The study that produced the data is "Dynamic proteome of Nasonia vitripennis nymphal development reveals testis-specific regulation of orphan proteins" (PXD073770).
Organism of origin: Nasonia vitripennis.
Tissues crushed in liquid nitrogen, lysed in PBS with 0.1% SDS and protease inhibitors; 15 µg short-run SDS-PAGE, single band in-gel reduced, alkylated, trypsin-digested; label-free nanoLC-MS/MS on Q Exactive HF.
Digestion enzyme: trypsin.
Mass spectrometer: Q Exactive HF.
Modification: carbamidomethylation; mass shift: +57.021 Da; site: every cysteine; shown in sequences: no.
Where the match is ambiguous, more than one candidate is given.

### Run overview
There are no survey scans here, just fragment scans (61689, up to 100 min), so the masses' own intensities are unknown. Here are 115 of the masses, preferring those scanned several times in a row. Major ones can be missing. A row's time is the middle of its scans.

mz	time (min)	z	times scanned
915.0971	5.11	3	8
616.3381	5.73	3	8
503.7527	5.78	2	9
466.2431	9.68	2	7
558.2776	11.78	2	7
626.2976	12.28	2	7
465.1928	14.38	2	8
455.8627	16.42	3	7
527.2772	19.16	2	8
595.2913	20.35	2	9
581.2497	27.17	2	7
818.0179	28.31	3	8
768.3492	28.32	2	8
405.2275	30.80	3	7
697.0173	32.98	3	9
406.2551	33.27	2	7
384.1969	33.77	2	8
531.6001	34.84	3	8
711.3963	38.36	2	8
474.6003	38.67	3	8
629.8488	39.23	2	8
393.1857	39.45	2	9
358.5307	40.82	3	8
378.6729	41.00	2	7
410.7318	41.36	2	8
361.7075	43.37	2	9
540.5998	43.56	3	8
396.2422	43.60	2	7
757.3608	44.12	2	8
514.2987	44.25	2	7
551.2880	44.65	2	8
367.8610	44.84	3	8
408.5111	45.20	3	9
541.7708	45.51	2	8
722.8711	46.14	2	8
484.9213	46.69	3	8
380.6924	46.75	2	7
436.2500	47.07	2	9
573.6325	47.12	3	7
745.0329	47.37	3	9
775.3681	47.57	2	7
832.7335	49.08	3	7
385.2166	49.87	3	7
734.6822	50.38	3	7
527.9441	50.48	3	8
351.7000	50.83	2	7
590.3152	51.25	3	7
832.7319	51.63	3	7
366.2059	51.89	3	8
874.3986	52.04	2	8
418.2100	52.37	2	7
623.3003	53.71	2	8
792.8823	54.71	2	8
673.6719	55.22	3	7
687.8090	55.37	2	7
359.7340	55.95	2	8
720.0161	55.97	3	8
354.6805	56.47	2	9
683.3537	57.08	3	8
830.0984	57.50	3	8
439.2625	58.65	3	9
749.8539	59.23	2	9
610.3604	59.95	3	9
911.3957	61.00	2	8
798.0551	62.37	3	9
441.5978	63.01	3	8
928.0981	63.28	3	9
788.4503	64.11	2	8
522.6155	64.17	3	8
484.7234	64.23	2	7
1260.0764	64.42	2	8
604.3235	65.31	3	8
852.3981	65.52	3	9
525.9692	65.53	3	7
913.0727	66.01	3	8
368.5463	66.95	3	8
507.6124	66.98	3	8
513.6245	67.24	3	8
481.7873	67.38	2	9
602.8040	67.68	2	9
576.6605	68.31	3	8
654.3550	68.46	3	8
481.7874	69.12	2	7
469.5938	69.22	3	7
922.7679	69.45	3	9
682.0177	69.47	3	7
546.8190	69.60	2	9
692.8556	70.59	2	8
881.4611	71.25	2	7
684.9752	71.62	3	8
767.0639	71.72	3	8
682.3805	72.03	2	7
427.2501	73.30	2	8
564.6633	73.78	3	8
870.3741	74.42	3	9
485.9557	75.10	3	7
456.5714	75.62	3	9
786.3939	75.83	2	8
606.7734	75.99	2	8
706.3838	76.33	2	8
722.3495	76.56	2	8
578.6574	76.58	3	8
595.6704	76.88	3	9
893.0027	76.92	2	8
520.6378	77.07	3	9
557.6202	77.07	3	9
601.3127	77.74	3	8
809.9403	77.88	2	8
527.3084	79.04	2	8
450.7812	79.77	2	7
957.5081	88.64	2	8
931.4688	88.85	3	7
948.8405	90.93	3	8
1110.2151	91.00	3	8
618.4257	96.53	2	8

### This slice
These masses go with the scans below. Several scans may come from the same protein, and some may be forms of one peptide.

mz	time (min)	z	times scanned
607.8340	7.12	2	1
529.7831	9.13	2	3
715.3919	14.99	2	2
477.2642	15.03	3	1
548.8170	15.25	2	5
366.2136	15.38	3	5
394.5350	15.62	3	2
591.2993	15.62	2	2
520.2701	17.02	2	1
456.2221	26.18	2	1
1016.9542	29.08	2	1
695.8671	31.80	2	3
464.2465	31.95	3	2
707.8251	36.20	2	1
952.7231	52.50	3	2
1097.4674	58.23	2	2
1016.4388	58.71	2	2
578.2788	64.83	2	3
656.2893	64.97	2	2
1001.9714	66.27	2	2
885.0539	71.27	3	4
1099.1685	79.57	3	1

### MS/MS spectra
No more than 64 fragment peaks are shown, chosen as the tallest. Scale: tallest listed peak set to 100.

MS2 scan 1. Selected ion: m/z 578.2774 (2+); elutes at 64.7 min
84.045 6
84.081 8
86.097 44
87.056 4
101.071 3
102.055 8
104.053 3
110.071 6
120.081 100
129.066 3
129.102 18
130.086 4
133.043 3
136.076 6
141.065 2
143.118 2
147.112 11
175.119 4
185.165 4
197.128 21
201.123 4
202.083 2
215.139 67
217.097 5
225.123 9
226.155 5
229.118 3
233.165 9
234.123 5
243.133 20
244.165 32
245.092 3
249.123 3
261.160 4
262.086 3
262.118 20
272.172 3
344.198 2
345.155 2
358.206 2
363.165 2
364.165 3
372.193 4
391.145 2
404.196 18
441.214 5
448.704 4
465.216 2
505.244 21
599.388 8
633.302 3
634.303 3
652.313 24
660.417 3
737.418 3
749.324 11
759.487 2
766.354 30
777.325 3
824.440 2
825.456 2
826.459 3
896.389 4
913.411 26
Best match: ELFNFTCPK
Assignment confidence: firm
From: Chitin-binding type-2 domain-containing protein (A0A7M6UF35)
Explained peaks: 84.045: immonium E-H2O | 84.081: immonium K-NH3 | 86.097: immonium L/I | 87.056: immonium N | 102.055: a1 | 120.081: immonium F | 129.102: y1-H2O | 130.086: y1-NH3 | 133.043: immonium C(cam) | 147.112: y1 | 215.139: a2 | 225.123: b2-H2O | 226.155: y2-H2O | 233.165: internal LF-CO | 234.123: internal FN-CO | 243.133: b2 | 244.165: y2 | 249.123: internal FT | 261.160: internal LF | 262.086: internal TC | 262.118: internal FN | 345.155: internal NFT-H2O | 363.165: internal NFT | 372.193: b3-H2O | 404.196: y3 | 448.704: y7-NH3^2+ | 505.244: y4 | 633.302: b5-H2O | 634.303: y5-H2O | 652.313: y5 | 749.324: y6-NH3 | 766.354: y6 | 896.389: y7-NH3

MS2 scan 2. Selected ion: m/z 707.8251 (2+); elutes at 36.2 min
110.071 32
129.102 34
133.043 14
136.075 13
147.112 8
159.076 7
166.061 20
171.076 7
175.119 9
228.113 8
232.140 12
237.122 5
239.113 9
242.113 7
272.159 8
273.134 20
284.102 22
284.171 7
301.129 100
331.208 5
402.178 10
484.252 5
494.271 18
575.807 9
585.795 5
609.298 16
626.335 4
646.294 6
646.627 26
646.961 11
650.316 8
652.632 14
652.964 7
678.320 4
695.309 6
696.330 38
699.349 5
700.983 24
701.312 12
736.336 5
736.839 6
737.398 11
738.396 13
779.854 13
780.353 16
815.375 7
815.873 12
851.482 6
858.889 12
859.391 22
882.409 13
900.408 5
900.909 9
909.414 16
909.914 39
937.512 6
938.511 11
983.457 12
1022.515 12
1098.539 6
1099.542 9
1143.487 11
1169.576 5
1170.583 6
Best match: TGICTWPDEAHK
Assignment confidence: firm
From: Chitin-binding type-2 domain-containing protein (A0A7M6UF35)
Explained peaks: 110.071: immonium H | 129.102: y1-H2O | 133.043: immonium C(cam) | 147.112: y1 | 159.076: b2 | 272.159: b3 | 284.171: y2 | 484.252: y4 | 678.320: y6-H2O | 696.330: y6 | 701.312: b6-H2O | 882.409: y7 | 983.457: y8 | 1143.487: y9

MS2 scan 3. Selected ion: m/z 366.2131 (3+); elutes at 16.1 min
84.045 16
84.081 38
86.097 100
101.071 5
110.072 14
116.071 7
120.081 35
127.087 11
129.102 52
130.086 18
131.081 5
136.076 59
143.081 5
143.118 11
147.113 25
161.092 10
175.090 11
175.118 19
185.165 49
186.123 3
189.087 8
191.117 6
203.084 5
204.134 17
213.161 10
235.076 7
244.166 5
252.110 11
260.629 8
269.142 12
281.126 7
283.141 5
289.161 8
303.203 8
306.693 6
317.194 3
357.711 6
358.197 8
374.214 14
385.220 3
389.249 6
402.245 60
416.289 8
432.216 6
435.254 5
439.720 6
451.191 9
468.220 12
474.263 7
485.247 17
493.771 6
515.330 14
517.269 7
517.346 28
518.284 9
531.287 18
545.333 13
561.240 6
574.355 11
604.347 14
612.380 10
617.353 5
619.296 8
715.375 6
Best match: KNNQPLLNR
Assignment confidence: firm
From: Chitin-binding type-2 domain-containing protein (A0A7M6UF35)
Explained peaks: 84.045: immonium Q-NH3 | 84.081: immonium K-NH3 | 86.097: immonium L/I | 101.071: immonium Q | 175.118: y1 | 283.141: b5-NH3^2+ | 289.161: y2 | 306.693: y5^2+ | 385.220: y3-NH3 | 402.245: y3 | 468.220: b4-NH3 | 485.247: b4 | 515.330: y4 | 612.380: y5

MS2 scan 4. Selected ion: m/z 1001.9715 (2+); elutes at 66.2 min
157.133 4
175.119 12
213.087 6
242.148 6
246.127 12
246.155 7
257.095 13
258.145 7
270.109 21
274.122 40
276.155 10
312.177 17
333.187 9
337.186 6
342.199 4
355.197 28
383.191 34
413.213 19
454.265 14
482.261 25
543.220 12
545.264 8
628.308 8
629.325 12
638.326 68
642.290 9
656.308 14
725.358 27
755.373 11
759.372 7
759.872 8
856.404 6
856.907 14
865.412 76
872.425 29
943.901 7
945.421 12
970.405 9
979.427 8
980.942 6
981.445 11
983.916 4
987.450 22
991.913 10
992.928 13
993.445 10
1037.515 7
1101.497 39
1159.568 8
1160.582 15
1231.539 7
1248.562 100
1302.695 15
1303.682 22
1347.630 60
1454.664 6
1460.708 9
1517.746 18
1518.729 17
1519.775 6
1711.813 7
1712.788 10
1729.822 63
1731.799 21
Best match: LCPDGLVFNDFSPQHEK
Assignment confidence: firm
From: Chitin-binding type-2 domain-containing protein (A0A7M6UF35)
Explained peaks: 213.087: internal PD | 246.127: a2 | 258.145: y2-H2O | 270.109: internal PDG | 274.122: b2 | 276.155: y2 | 383.191: internal PDGL | 413.213: y3 | 482.261: internal PDGLV | 543.220: b5 | 628.308: a6 | 629.325: internal PDGLVF | 638.326: y5 | 656.308: b6 | 725.358: y6 | 755.373: b7 | 759.372: y13^2+ | 759.872: y13^2+ isotope | 856.404: y15-H2O^2+ | 865.412: y15^2+ | 872.425: y7 | 945.421: y16^2+ | 987.450: y8 | 1101.497: y9 | 1231.539: y10-NH3 | 1248.562: y10 | 1347.630: y11 | 1460.708: y12 | 1517.746: y13 | 1711.813: y15-H2O | 1712.788: y15-NH3 | 1729.822: y15

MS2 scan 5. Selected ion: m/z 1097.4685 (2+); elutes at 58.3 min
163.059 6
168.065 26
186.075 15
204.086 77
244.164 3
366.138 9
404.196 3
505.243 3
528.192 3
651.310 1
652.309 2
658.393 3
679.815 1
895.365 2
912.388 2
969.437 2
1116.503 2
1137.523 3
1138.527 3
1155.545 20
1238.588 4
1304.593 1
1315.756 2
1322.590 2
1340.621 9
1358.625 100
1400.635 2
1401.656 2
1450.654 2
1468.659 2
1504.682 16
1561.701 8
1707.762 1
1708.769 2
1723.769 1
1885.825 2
Best match: ELFN[Glycan:HexNAc2Hex3Fuc1]FTCPK
Assignment confidence: good
From: Chitin-binding type-2 domain-containing protein (A0A7M6UF35)
Explained peaks: 168.065: oxonium HexNAc-2H2O | 186.075: oxonium HexNAc-H2O | 204.086: oxonium HexNAc | 244.164: y2 | 366.138: oxonium HexHexNAc | 404.196: y3 | 505.243: y4 | 528.192: oxonium Hex2HexNAc | 651.310: b5 | 652.309: y5 | 679.815: Y1^2+ | 895.365: b7-NH3 | 912.388: b7 | 1155.545: Y0 | 1358.625: Y1 | 1504.682: Y1+Fuc | 1561.701: Y2 | 1707.762: Y2+Fuc | 1708.769: Y2+Fuc isotope | 1723.769: Y3

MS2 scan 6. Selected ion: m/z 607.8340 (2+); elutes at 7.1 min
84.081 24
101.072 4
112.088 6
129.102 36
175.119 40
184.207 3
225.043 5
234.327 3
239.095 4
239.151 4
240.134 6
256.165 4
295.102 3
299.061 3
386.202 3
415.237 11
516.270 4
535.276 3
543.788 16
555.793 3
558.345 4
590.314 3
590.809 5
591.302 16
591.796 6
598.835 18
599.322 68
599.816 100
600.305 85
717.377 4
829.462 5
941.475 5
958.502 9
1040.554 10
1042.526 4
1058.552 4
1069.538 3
Best match: KQEAAEINRR
Assignment confidence: firm
From: Chitin-binding type-2 domain-containing protein (A0A7M6UF35)
Explained peaks: 84.081: immonium K-NH3 | 101.072: immonium Q | 112.088: immonium R-NH3 | 175.119: y1 | 239.151: b2-H2O | 240.134: b2-NH3 | 386.202: b3 | 415.237: y7^2+ | 535.276: y9-NH3^2+ | 543.788: y9^2+ | 558.345: y4 | 598.835: p-H2O^2+ | 599.322: p-NH3^2+ | 829.462: y7 | 941.475: y8-NH3 | 958.502: y8 | 1040.554: b9 | 1069.538: y9-NH3

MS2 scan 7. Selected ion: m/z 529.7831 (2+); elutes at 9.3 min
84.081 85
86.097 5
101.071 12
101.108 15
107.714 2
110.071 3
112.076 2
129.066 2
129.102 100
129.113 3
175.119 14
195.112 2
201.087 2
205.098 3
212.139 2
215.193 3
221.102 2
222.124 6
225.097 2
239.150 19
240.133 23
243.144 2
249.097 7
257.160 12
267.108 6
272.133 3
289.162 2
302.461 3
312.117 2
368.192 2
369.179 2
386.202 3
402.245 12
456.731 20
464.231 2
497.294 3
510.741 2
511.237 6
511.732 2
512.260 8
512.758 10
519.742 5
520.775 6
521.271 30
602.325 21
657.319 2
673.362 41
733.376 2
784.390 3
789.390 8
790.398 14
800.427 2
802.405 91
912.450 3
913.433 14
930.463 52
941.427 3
Compared with scan 6, the neutral mass is about 156.10 Da lighter. The peaks in common include that scan's b3 and y1. Shifted by that mass: that scan's y4 to 402.245 (y3 here), y7 to 673.362 (y6 here), y8 to 802.405 (y7 here).
Best match: KQEAAEINR
Assignment confidence: firm
From: Chitin-binding type-2 domain-containing protein (A0A7M6UF35)
Explained peaks: 84.081: immonium K-NH3 | 86.097: immonium L/I | 101.071: immonium Q | 101.108: a1 | 129.113: immonium R | 175.119: y1 | 201.087: internal EA | 239.150: b2-H2O | 240.133: b2-NH3 | 257.160: b2 | 272.133: y2-NH3 | 289.162: y2 | 368.192: b3-H2O | 369.179: b3-NH3 | 386.202: b3 | 402.245: y3 | 456.731: y8-H2O^2+ | 520.775: p-H2O^2+ | 521.271: p-NH3^2+ | 602.325: y5 | 657.319: b6 | 673.362: y6 | 784.390: y7-H2O | 802.405: y7 | 912.450: y8-H2O | 913.433: y8-NH3 | 930.463: y8

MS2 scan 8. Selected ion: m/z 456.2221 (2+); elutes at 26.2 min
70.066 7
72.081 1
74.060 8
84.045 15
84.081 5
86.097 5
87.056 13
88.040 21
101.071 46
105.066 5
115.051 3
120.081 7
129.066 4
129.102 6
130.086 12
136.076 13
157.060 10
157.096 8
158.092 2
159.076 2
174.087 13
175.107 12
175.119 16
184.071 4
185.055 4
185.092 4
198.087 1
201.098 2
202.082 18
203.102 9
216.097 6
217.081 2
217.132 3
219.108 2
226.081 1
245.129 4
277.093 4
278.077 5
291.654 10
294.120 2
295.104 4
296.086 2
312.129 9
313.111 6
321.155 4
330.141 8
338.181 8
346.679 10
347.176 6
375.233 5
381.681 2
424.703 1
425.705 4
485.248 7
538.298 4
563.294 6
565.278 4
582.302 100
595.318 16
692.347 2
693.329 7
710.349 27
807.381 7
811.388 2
Best match: NSQPFYR
Assignment confidence: firm
From: Chitin-binding type-2 domain-containing protein (A0A7M6UF35)
Explained peaks: 70.066: immonium P | 84.045: immonium Q-NH3 | 87.056: a1 | 101.071: immonium Q | 120.081: immonium F | 136.076: immonium Y | 158.092: y1-NH3 | 174.087: a2 | 175.119: y1 | 184.071: b2-H2O | 185.055: b2-NH3 | 198.087: internal SQ-H2O | 202.082: b2 | 216.097: internal SQ | 217.132: internal PF-CO | 245.129: internal PF | 291.654: y4^2+ | 312.129: b3-H2O | 313.111: b3-NH3 | 321.155: y2-NH3 | 330.141: b3 | 338.181: y2 | 485.248: y3 | 565.278: y4-NH3 | 582.302: y4 | 693.329: y5-NH3
Further peaks fit a co-eluting peptide: TTDGYSLR (2+), giving 203.102: b2 | 375.233: y3 | 538.298: y4 | 595.318: y5 | 710.349: y6 | 811.388: y7

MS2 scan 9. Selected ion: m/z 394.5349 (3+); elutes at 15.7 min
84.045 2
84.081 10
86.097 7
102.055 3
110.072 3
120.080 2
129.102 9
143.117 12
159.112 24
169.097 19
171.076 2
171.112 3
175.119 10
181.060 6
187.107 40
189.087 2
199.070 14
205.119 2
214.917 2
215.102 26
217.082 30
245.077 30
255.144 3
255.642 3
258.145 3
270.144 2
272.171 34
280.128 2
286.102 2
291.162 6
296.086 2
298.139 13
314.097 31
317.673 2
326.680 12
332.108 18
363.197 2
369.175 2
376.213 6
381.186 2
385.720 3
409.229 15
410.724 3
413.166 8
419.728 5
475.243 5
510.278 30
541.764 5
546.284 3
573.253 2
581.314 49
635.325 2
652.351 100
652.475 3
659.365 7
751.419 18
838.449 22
Best match: VDESVAATHPR
Assignment confidence: firm
From: Chitin-binding type-2 domain-containing protein (A0A7M6UF35)
Explained peaks: 84.045: immonium E-H2O | 102.055: immonium E | 110.072: immonium H | 143.117: internal VA-CO | 171.112: internal VA | 175.119: y1 | 187.107: a2 | 189.087: internal ES-CO | 199.070: internal ES-H2O | 205.119: y3^2+ | 215.102: b2 | 217.082: internal ES | 245.077: internal DE | 255.144: y2-NH3 | 255.642: y4^2+ | 258.145: internal SVA | 272.171: y2 | 291.162: y5^2+ | 314.097: internal DES-H2O | 317.673: y6-H2O^2+ | 326.680: y6^2+ | 332.108: internal DES | 376.213: y7^2+ | 381.186: internal AATH | 409.229: y3 | 410.724: y8-H2O^2+ | 413.166: b4-H2O | 419.728: y8^2+ | 475.243: y9-H2O^2+ | 510.278: y4 | 541.764: y10^2+ | 581.314: y5 | 635.325: y6-NH3 | 652.351: y6 | 751.419: y7 | 838.449: y8

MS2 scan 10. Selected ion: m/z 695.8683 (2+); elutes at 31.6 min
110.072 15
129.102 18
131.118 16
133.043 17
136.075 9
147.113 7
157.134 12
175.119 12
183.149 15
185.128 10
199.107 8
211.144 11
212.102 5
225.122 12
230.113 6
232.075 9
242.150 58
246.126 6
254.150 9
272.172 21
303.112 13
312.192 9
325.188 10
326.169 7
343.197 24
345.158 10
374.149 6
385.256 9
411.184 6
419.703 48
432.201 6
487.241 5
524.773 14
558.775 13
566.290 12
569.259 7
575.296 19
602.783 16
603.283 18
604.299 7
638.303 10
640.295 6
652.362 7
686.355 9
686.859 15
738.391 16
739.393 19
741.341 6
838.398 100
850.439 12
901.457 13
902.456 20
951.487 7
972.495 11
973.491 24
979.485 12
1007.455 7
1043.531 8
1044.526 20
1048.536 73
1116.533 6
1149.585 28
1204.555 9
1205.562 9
Best match: LQTPIPTAHCPR
Assignment confidence: firm
From: Chitin-binding type-2 domain-containing protein (A0A7M6UF35)
Explained peaks: 110.072: immonium H | 133.043: immonium C(cam) | 175.119: y1 | 183.149: internal PI-CO | 199.107: internal TP | 211.144: internal PI | 212.102: internal QT-H2O | 225.122: b2-NH3 | 230.113: internal QT | 242.150: b2 | 272.172: y2 | 312.192: internal TPI | 325.188: b3-H2O | 326.169: b3-NH3 | 343.197: b3 | 419.703: y7^2+ | 432.201: y3 | 524.773: y9^2+ | 566.290: y10-H2O^2+ | 569.259: y4 | 575.296: y10^2+ | 640.295: y5 | 686.859: p-H2O^2+ | 741.341: y6 | 838.398: y7 | 951.487: y8 | 1048.536: y9 | 1149.585: y10
Further peaks fit a co-eluting peptide: IACAAYSHELPR (2+), giving 185.128: b2 | 345.158: b3 | 385.256: y3 | 738.391: y6 | 901.457: y7 | 972.495: y8 | 1043.531: y9

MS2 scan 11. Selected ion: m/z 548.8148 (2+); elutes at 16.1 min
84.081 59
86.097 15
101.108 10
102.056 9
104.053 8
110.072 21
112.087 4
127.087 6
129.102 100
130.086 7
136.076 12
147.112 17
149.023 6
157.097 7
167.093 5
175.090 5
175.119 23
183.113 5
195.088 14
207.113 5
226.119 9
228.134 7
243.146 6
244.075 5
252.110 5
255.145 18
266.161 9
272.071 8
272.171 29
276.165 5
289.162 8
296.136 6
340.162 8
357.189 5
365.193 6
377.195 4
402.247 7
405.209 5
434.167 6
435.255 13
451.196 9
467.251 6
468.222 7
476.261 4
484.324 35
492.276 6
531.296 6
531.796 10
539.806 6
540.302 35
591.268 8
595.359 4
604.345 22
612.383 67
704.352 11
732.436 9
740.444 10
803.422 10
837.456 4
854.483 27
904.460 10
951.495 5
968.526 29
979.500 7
The same neutral mass as scan 3, at another charge and at about the same time. Shared peaks include that scan's y1, y2, y3 and y5.
Best match: KNNQPLLNR
Assignment confidence: firm
From: Chitin-binding type-2 domain-containing protein (A0A7M6UF35)
Explained peaks: 84.081: immonium K-NH3 | 86.097: immonium L/I | 101.108: a1 | 112.087: immonium R-NH3 | 175.119: y1 | 226.119: b2-NH3 | 243.146: b2 | 289.162: y2 | 340.162: b3-NH3 | 357.189: b3 | 402.247: y3 | 468.222: b4-NH3 | 539.806: p-H2O^2+ | 540.302: p-NH3^2+ | 595.359: y5-NH3 | 612.383: y5 | 740.444: y6 | 837.456: y7-NH3 | 854.483: y7 | 951.495: y8-NH3 | 968.526: y8

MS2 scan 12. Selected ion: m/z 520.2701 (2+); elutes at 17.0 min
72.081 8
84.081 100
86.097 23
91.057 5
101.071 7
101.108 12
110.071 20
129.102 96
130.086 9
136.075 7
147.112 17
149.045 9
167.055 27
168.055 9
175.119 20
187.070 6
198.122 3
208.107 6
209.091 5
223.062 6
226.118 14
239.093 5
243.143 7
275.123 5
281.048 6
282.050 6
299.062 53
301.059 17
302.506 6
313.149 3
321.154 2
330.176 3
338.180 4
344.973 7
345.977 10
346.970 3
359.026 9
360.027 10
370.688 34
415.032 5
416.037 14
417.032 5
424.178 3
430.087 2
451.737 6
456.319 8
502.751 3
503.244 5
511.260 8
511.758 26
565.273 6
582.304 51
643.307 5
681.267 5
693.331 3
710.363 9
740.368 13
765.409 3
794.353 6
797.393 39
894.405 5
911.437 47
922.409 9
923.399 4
Relative to scan 8, this peptide measures about 128.10 Da heavier. The peaks in common include that scan's y1, y2 and y4. Moved by the same mass: scan 8's b2 to 330.176 (b3 here).
Best match: KNSQPFYR
Assignment confidence: firm
From: Chitin-binding type-2 domain-containing protein (A0A7M6UF35)
Explained peaks: 84.081: immonium K-NH3 | 101.071: immonium Q | 101.108: a1 | 136.075: immonium Y | 175.119: y1 | 226.118: b2-NH3 | 243.143: b2 | 313.149: b3-NH3 | 321.154: y2-NH3 | 330.176: b3 | 338.180: y2 | 511.260: p-H2O^2+ | 511.758: p-NH3^2+ | 565.273: y4-NH3 | 582.304: y4 | 693.331: y5-NH3 | 710.363: y5 | 797.393: y6 | 894.405: y7-NH3 | 911.437: y7

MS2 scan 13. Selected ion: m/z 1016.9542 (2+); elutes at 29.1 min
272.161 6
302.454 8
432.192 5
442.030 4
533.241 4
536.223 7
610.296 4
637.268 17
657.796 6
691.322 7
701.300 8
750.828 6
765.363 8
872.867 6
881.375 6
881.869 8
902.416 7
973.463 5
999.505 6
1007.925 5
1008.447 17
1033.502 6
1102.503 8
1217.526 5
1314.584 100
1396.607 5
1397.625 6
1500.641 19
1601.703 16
Relative to scan 2, the neutral mass is about 618.26 Da heavier. Shared peaks include that scan's b3. Shifted by that mass: that scan's y1 to 765.363 (y7 here), y2 to 902.416 (y8 here), y4 to 1102.503 (y10 here), y6 to 1314.584 (y12 here), y7 to 1500.641 (y13 here).
Best match: TGICTWPDEAHKTGCGSR
Assignment confidence: firm
From: Chitin-binding type-2 domain-containing protein (A0A7M6UF35)
Explained peaks: 272.161: b3 | 432.192: b4 | 533.241: b5 | 536.223: y5 | 637.268: y6 | 657.796: y12^2+ | 701.300: b6-H2O | 750.828: y13^2+ | 765.363: y7 | 872.867: y15-NH3^2+ | 881.375: y15^2+ | 902.416: y8 | 973.463: y9 | 1008.447: p-NH3^2+ | 1102.503: y10 | 1217.526: y11 | 1314.584: y12 | 1396.607: b12 | 1500.641: y13 | 1601.703: y14

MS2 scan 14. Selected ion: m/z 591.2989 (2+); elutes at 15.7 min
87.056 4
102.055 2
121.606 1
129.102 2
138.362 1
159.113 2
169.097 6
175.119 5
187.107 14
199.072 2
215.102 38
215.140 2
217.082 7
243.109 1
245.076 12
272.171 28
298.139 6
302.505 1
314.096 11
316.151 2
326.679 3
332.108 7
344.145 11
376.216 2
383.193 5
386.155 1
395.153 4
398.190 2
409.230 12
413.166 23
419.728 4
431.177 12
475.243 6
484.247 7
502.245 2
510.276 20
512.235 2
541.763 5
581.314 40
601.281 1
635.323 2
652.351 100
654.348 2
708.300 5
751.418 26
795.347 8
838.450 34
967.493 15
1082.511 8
The same neutral mass as scan 9, at another charge and at about the same time. The peaks in common include that scan's y5, y6, y6^2+, y7, y7^2+, y8, y8^2+ and y10^2+.
Best match: VDESVAATHPR
Assignment confidence: firm
From: Chitin-binding type-2 domain-containing protein (A0A7M6UF35)
Explained peaks: 102.055: immonium E | 175.119: y1 | 187.107: a2 | 199.072: internal ES-H2O | 215.102: b2 | 217.082: internal ES | 245.076: internal DE | 272.171: y2 | 314.096: internal DES-H2O | 316.151: a3 | 326.679: y6^2+ | 332.108: internal DES | 344.145: b3 | 376.216: y7^2+ | 409.230: y3 | 413.166: b4-H2O | 419.728: y8^2+ | 431.177: b4 | 475.243: y9-H2O^2+ | 484.247: y9^2+ | 510.276: y4 | 512.235: b5-H2O | 541.763: y10^2+ | 581.314: y5 | 601.281: b6 | 635.323: y6-NH3 | 652.351: y6 | 751.418: y7 | 838.450: y8 | 967.493: y9 | 1082.511: y10

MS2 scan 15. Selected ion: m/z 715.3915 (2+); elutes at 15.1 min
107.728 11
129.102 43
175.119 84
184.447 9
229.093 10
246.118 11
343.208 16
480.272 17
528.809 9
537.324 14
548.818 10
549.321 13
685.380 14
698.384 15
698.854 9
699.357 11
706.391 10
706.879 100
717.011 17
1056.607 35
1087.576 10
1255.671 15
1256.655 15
Best match: NNQPLLNRHPAR
Assignment confidence: good
From: Chitin-binding type-2 domain-containing protein (A0A7M6UF35)
Explained peaks: 175.119: y1 | 229.093: b2 | 343.208: y3 | 480.272: y4 | 528.809: y9-NH3^2+ | 537.324: y9^2+ | 706.391: p-H2O^2+ | 706.879: p-NH3^2+ | 1056.607: y9-NH3 | 1087.576: b9 | 1255.671: b11

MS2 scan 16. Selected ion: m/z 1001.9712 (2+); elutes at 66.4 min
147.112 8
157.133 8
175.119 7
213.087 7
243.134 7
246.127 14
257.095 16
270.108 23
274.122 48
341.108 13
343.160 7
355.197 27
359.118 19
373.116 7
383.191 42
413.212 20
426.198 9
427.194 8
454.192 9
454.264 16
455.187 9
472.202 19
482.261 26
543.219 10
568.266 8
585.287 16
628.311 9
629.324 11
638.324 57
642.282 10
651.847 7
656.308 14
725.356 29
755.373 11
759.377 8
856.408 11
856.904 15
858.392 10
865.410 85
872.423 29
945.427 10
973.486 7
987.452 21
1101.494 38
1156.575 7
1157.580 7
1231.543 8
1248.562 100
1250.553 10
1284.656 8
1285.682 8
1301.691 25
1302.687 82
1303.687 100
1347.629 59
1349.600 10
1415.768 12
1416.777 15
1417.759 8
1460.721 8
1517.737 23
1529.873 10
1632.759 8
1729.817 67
The same precursor as scan 4 and at about the same time. The peaks in common include scan 4's y10, y11, y12, y13, y13^2+, y15, y15^2+ and y16^2+.
Best match: LCPDGLVFNDFSPQHEK
Assignment confidence: firm
From: Chitin-binding type-2 domain-containing protein (A0A7M6UF35)
Explained peaks: 147.112: y1 | 213.087: internal PD | 246.127: a2 | 270.108: internal PDG | 274.122: b2 | 373.116: internal CPD | 383.191: internal PDGL | 413.212: y3 | 482.261: internal PDGLV | 543.219: b5 | 628.311: a6 | 629.324: internal PDGLVF | 638.324: y5 | 656.308: b6 | 725.356: y6 | 755.373: b7 | 759.377: y13^2+ | 856.408: y15-H2O^2+ | 856.904: y15-NH3^2+ | 865.410: y15^2+ | 872.423: y7 | 945.427: y16^2+ | 987.452: y8 | 1101.494: y9 | 1231.543: y10-NH3 | 1248.562: y10 | 1347.629: y11 | 1460.721: y12 | 1517.737: y13 | 1632.759: y14 | 1729.817: y15

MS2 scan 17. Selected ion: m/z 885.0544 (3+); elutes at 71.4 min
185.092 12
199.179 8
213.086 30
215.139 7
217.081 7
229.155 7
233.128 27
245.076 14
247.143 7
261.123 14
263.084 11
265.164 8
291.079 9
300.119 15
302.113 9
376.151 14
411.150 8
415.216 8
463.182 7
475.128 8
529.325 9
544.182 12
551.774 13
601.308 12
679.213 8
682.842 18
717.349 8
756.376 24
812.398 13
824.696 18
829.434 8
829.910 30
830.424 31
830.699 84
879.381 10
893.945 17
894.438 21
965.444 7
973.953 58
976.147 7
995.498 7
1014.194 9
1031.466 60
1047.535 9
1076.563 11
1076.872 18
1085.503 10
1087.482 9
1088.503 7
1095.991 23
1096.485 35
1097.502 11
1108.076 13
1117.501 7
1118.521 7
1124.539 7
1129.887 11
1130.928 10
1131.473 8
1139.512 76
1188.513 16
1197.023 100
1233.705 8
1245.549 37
Best match: YPDSEDCQFFYVCINGETPRR
Assignment confidence: firm
From: Chitin-binding type-2 domain-containing protein (A0A7M6UF35)
Explained peaks: 185.092: internal PD-CO | 213.086: internal PD | 217.081: internal SE | 233.128: a2 | 245.076: internal ED | 261.123: b2 | 265.164: y4^2+ | 300.119: internal PDS | 376.151: b3 | 415.216: y7^2+ | 463.182: b4 | 529.325: y4 | 551.774: y9^2+ | 601.308: y10^2+ | 682.842: y11^2+ | 756.376: y12^2+ | 812.398: y7-NH3 | 829.434: y7 | 829.910: y13^2+ | 830.699: y20^3+ | 879.381: p-NH3^3+ | 893.945: y14^2+ | 894.438: y14^2+ isotope | 965.444: y15-NH3^2+ | 973.953: y15^2+ | 1031.466: y16^2+ | 1085.503: y9-NH3 | 1087.482: y17-NH3^2+ | 1095.991: y17^2+ | 1096.485: y17^2+ isotope | 1139.512: y18^2+ | 1188.513: y19-NH3^2+ | 1197.023: y19^2+ | 1245.549: y20^2+

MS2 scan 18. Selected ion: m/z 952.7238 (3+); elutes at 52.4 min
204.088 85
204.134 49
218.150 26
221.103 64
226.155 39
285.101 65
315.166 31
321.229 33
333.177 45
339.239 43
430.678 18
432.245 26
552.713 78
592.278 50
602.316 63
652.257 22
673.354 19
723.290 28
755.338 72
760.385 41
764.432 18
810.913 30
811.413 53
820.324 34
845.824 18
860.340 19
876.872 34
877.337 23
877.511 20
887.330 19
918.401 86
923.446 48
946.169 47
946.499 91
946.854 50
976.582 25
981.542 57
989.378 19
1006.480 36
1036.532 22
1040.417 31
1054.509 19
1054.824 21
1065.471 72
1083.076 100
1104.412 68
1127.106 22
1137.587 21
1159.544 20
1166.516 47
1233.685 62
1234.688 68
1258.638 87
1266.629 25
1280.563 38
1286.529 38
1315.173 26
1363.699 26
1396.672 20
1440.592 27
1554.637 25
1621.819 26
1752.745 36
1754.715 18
Best match: M[Oxidation]HGYFAHEDPTNCNTFYYCVEGK
Assignment confidence: firm
From: Chitin-binding type-2 domain-containing protein (A0A7M6UF35)
Explained peaks: 204.134: y2 | 221.103: b2-CH4SO | 285.101: b2 | 315.166: y3-H2O | 333.177: y3 | 430.678: b7^2+ | 432.245: y4 | 552.713: b9^2+ | 592.278: y5 | 652.257: b5 | 723.290: b6 | 755.338: y6 | 845.824: b14^2+ | 876.872: y14^2+ | 918.401: y7 | 1040.417: b9-CH4SO | 1065.471: y8 | 1104.412: b9 | 1166.516: y9 | 1280.563: y10 | 1286.529: y21^2+ | 1440.592: y11 | 1554.637: y12 | 1752.745: y14
Further peaks fit a co-eluting peptide: KPLPDNVIVQEPKEETLYSAPASEAK (3+), giving 218.150: y2 | 226.155: b2 | 339.239: b3 | 602.316: y6 | 673.354: y7 | 760.385: y8 | 764.432: b7 | 877.511: b8 | 923.446: y9 | 976.582: b9 | 1036.532: y10 | 1233.685: b11

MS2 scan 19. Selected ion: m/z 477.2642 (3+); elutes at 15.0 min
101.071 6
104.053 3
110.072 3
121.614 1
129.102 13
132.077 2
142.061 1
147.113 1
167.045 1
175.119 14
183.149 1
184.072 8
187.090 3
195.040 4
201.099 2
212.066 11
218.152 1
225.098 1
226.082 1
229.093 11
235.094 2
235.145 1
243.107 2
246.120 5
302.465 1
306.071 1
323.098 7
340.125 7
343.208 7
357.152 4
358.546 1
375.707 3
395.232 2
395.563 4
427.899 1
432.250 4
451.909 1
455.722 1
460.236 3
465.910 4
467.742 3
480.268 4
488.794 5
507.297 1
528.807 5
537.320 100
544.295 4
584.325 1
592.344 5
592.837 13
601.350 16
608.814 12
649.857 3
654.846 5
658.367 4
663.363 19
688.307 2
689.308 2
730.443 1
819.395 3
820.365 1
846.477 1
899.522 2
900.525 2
The same neutral mass as scan 15, in a different charge state and at about the same time. The peaks in common include scan 15's b2, y1, y3, y4 and y9^2+.
Best match: NNQPLLNRHPAR
Assignment confidence: firm
From: Chitin-binding type-2 domain-containing protein (A0A7M6UF35)
Explained peaks: 101.071: immonium Q | 110.072: immonium H | 175.119: y1 | 201.099: a2 | 212.066: b2-NH3 | 229.093: b2 | 243.107: internal NQ | 340.125: b3-NH3 | 343.208: y3 | 357.152: b3 | 358.546: y9^3+ | 375.707: y6^2+ | 432.250: y7^2+ | 480.268: y4 | 488.794: y8^2+ | 528.807: y9-NH3^2+ | 537.320: y9^2+ | 544.295: b9^2+ | 592.837: y10-NH3^2+ | 601.350: y10^2+ | 649.857: y11-NH3^2+ | 658.367: y11^2+ | 846.477: y7-NH3

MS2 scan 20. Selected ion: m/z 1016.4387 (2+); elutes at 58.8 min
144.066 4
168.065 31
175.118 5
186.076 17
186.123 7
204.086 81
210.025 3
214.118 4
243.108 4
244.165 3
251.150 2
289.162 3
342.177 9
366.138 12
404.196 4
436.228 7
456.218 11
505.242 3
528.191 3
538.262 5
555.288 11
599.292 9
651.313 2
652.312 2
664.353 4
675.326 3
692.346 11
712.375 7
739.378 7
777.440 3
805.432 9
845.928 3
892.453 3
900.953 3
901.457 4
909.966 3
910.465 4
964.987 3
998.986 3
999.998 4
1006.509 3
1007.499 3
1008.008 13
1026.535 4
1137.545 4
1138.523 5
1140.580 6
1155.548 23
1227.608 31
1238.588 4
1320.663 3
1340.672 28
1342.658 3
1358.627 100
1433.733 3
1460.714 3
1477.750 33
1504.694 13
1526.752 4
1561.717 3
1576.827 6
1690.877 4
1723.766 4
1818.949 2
Best match: ELFN[Glycan:HexNAc2Hex2Fuc1]FTCPK
Assignment confidence: good
From: Chitin-binding type-2 domain-containing protein (A0A7M6UF35)
Explained peaks: 144.066: oxonium HexNAc fragment | 168.065: oxonium HexNAc-2H2O | 186.076: oxonium HexNAc-H2O | 204.086: oxonium HexNAc | 244.165: y2 | 366.138: oxonium HexHexNAc | 404.196: y3 | 505.242: y4 | 528.191: oxonium Hex2HexNAc | 651.313: b5 | 652.312: y5 | 1155.548: Y0 | 1358.627: Y1 | 1504.694: Y1+Fuc | 1561.717: Y2 | 1723.766: Y3

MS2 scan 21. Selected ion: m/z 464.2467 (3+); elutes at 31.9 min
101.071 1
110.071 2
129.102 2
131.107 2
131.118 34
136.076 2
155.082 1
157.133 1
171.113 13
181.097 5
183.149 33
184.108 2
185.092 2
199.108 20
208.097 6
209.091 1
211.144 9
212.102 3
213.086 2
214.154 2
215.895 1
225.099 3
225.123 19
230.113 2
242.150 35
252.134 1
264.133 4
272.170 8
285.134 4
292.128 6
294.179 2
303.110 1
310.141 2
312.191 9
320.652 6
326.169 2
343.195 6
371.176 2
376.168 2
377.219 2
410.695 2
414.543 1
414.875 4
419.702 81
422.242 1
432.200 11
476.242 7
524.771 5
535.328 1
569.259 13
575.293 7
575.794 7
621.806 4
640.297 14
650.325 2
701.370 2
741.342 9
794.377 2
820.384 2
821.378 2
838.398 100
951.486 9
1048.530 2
Same neutral mass as scan 10, at another charge and at about the same time. The peaks in common include scan 10's y5, y6, y7, y7^2+, y8, y9, y9^2+ and y10^2+.
Best match: LQTPIPTAHCPR
Assignment confidence: firm
From: Chitin-binding type-2 domain-containing protein (A0A7M6UF35)
Explained peaks: 101.071: immonium Q | 110.071: immonium H | 171.113: internal TP-CO | 181.097: internal TP-H2O | 183.149: internal PI-CO | 199.108: internal TP | 211.144: internal PI | 212.102: internal QT-H2O | 214.154: a2 | 225.123: b2-NH3 | 230.113: internal QT | 242.150: b2 | 272.170: y2 | 285.134: y4^2+ | 294.179: internal TPI-H2O | 312.191: internal TPI | 320.652: y5^2+ | 326.169: b3-NH3 | 343.195: b3 | 371.176: y6^2+ | 410.695: y7-H2O^2+ | 419.702: y7^2+ | 422.242: b4-H2O | 432.200: y3 | 476.242: y8^2+ | 524.771: y9^2+ | 535.328: b5-H2O | 569.259: y4 | 575.293: y10^2+ | 575.794: y10^2+ isotope | 640.297: y5 | 741.342: y6 | 820.384: y7-H2O | 821.378: y7-NH3 | 838.398: y7 | 951.486: y8 | 1048.530: y9

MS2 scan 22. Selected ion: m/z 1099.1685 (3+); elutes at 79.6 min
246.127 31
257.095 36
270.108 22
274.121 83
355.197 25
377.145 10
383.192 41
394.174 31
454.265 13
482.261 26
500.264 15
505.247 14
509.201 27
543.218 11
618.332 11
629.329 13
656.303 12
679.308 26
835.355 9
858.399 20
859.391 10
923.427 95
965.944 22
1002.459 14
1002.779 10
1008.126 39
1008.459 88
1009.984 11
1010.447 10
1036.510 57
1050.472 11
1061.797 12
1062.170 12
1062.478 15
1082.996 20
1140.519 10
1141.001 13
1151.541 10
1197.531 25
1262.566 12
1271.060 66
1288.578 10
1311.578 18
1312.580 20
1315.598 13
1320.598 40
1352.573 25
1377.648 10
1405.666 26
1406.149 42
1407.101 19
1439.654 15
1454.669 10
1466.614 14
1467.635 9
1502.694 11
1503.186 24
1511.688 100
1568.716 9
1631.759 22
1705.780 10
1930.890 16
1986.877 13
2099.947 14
Compared with scan 4, this peptide measures about 1292.56 Da heavier. Recurring here: scan 4's b2, b5 and b6. Shifted by that mass, divided by the ion's charge: that scan's y2 to 1568.716 (y13 here), y3 to 1705.780 (y14 here), y5 to 1930.890 (y16 here), y13^2+ to 1405.666 (y24^2+ here), y15^2+ to 1511.688 (y26^2+ here).
Best match: LCPDGLVFNDFSPQHEKCDLPFGIDCSK
Assignment confidence: firm
From: Chitin-binding type-2 domain-containing protein (A0A7M6UF35)
Explained peaks: 246.127: a2 | 270.108: internal PDG | 274.121: b2 | 377.145: y3-NH3 | 383.192: internal PDGL | 394.174: y3 | 482.261: internal PDGLV | 509.201: y4 | 543.218: b5 | 629.329: internal PDGLVF | 656.303: b6 | 679.308: y6 | 923.427: y8 | 965.944: y16^2+ | 1008.126: y26^3+ | 1008.459: y26^3+ isotope | 1036.510: y9 | 1082.996: y18^2+ | 1140.519: y19^2+ | 1151.541: y10 | 1197.531: y20^2+ | 1262.566: y21-NH3^2+ | 1271.060: y21^2+ | 1311.578: y11 | 1312.580: y11 isotope | 1320.598: y22^2+ | 1405.666: y24^2+ | 1439.654: y12 | 1454.669: y25-NH3^2+ | 1502.694: y26-H2O^2+ | 1503.186: y26-NH3^2+ | 1511.688: y26^2+ | 1568.716: y13 | 1705.780: y14 | 1930.890: y16

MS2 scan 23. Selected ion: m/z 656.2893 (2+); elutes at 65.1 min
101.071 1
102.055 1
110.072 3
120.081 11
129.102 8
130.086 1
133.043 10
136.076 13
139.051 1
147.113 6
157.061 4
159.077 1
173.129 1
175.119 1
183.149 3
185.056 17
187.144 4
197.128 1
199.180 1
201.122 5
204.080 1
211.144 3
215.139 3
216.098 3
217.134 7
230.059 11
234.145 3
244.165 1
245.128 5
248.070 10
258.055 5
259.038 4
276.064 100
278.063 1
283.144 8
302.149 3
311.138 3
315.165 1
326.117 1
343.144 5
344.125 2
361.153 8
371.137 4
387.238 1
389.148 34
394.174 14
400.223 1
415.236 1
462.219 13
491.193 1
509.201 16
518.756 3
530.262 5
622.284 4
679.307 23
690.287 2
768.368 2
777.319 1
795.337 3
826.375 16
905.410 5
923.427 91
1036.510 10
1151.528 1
Relative to scan 22, the neutral mass is about 1983.92 Da lighter. Recurring here: that scan's y3, y4, y6, y8, y9 and y10.
Best match: CDLPFGIDCSK
Assignment confidence: firm
From: Chitin-binding type-2 domain-containing protein (A0A7M6UF35)
Explained peaks: 120.081: immonium F | 129.102: y1-H2O | 130.086: y1-NH3 | 133.043: a1 | 147.113: y1 | 183.149: internal LP-CO | 211.144: internal LP | 217.134: internal PF-CO | 234.145: y2 | 245.128: internal PF | 248.070: a2 | 258.055: b2-H2O | 276.064: b2 | 302.149: internal PFG | 361.153: a3 | 371.137: b3-H2O | 389.148: b3 | 394.174: y3 | 415.236: internal LPFG | 462.219: y8^2+ | 491.193: y4-H2O | 509.201: y4 | 518.756: y9^2+ | 530.262: internal PFGID | 622.284: y5 | 679.307: y6 | 690.287: b6 | 826.375: y7 | 905.410: y8-H2O | 923.427: y8 | 1036.510: y9 | 1151.528: y10

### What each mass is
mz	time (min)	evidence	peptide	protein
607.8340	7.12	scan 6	KQEAAEINRR	Chitin-binding type-2 domain-containing protein (A0A7M6UF35)
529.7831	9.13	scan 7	KQEAAEINR	Chitin-binding type-2 domain-containing protein (A0A7M6UF35)
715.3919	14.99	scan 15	NNQPLLNRHPAR	Chitin-binding type-2 domain-containing protein (A0A7M6UF35)
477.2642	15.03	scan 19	NNQPLLNRHPAR	Chitin-binding type-2 domain-containing protein (A0A7M6UF35)
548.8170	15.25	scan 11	KNNQPLLNR	Chitin-binding type-2 domain-containing protein (A0A7M6UF35)
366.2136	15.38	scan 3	KNNQPLLNR	Chitin-binding type-2 domain-containing protein (A0A7M6UF35)
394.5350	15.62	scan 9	VDESVAATHPR	Chitin-binding type-2 domain-containing protein (A0A7M6UF35)
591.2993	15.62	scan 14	VDESVAATHPR	Chitin-binding type-2 domain-containing protein (A0A7M6UF35)
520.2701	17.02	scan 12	KNSQPFYR	Chitin-binding type-2 domain-containing protein (A0A7M6UF35)
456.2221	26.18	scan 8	NSQPFYR	Chitin-binding type-2 domain-containing protein (A0A7M6UF35)
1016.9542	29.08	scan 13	TGICTWPDEAHKTGCGSR	Chitin-binding type-2 domain-containing protein (A0A7M6UF35)
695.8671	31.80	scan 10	LQTPIPTAHCPR	Chitin-binding type-2 domain-containing protein (A0A7M6UF35)
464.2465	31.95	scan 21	LQTPIPTAHCPR	Chitin-binding type-2 domain-containing protein (A0A7M6UF35)
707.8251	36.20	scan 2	TGICTWPDEAHK	Chitin-binding type-2 domain-containing protein (A0A7M6UF35)
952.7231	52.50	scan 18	M[Oxidation]HGYFAHEDPTNCNTFYYCVEGK	Chitin-binding type-2 domain-containing protein (A0A7M6UF35)
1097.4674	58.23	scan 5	ELFN[Glycan:HexNAc2Hex3Fuc1]FTCPK	Chitin-binding type-2 domain-containing protein (A0A7M6UF35)
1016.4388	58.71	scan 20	ELFN[Glycan:HexNAc2Hex2Fuc1]FTCPK	Chitin-binding type-2 domain-containing protein (A0A7M6UF35)
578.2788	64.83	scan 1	ELFNFTCPK	Chitin-binding type-2 domain-containing protein (A0A7M6UF35)
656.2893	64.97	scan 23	CDLPFGIDCSK	Chitin-binding type-2 domain-containing protein (A0A7M6UF35)
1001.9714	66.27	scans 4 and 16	LCPDGLVFNDFSPQHEK	Chitin-binding type-2 domain-containing protein (A0A7M6UF35)
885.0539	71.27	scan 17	YPDSEDCQFFYVCINGETPRR	Chitin-binding type-2 domain-containing protein (A0A7M6UF35)
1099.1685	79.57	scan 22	LCPDGLVFNDFSPQHEKCDLPFGIDCSK	Chitin-binding type-2 domain-containing protein (A0A7M6UF35)

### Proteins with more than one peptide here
- Scans 1, 2, 3, 4, 5, 6, 7, 8, 9, 10, 11, 12, 13, 14, 15, 16, 17, 18, 19, 20, 21, 22 and 23: 16 peptides of Chitin-binding type-2 domain-containing protein (A0A7M6UF35). These scans cover residues 33-40, 76-98, 145-172, 176-210 and 226-284 of its 351 residues.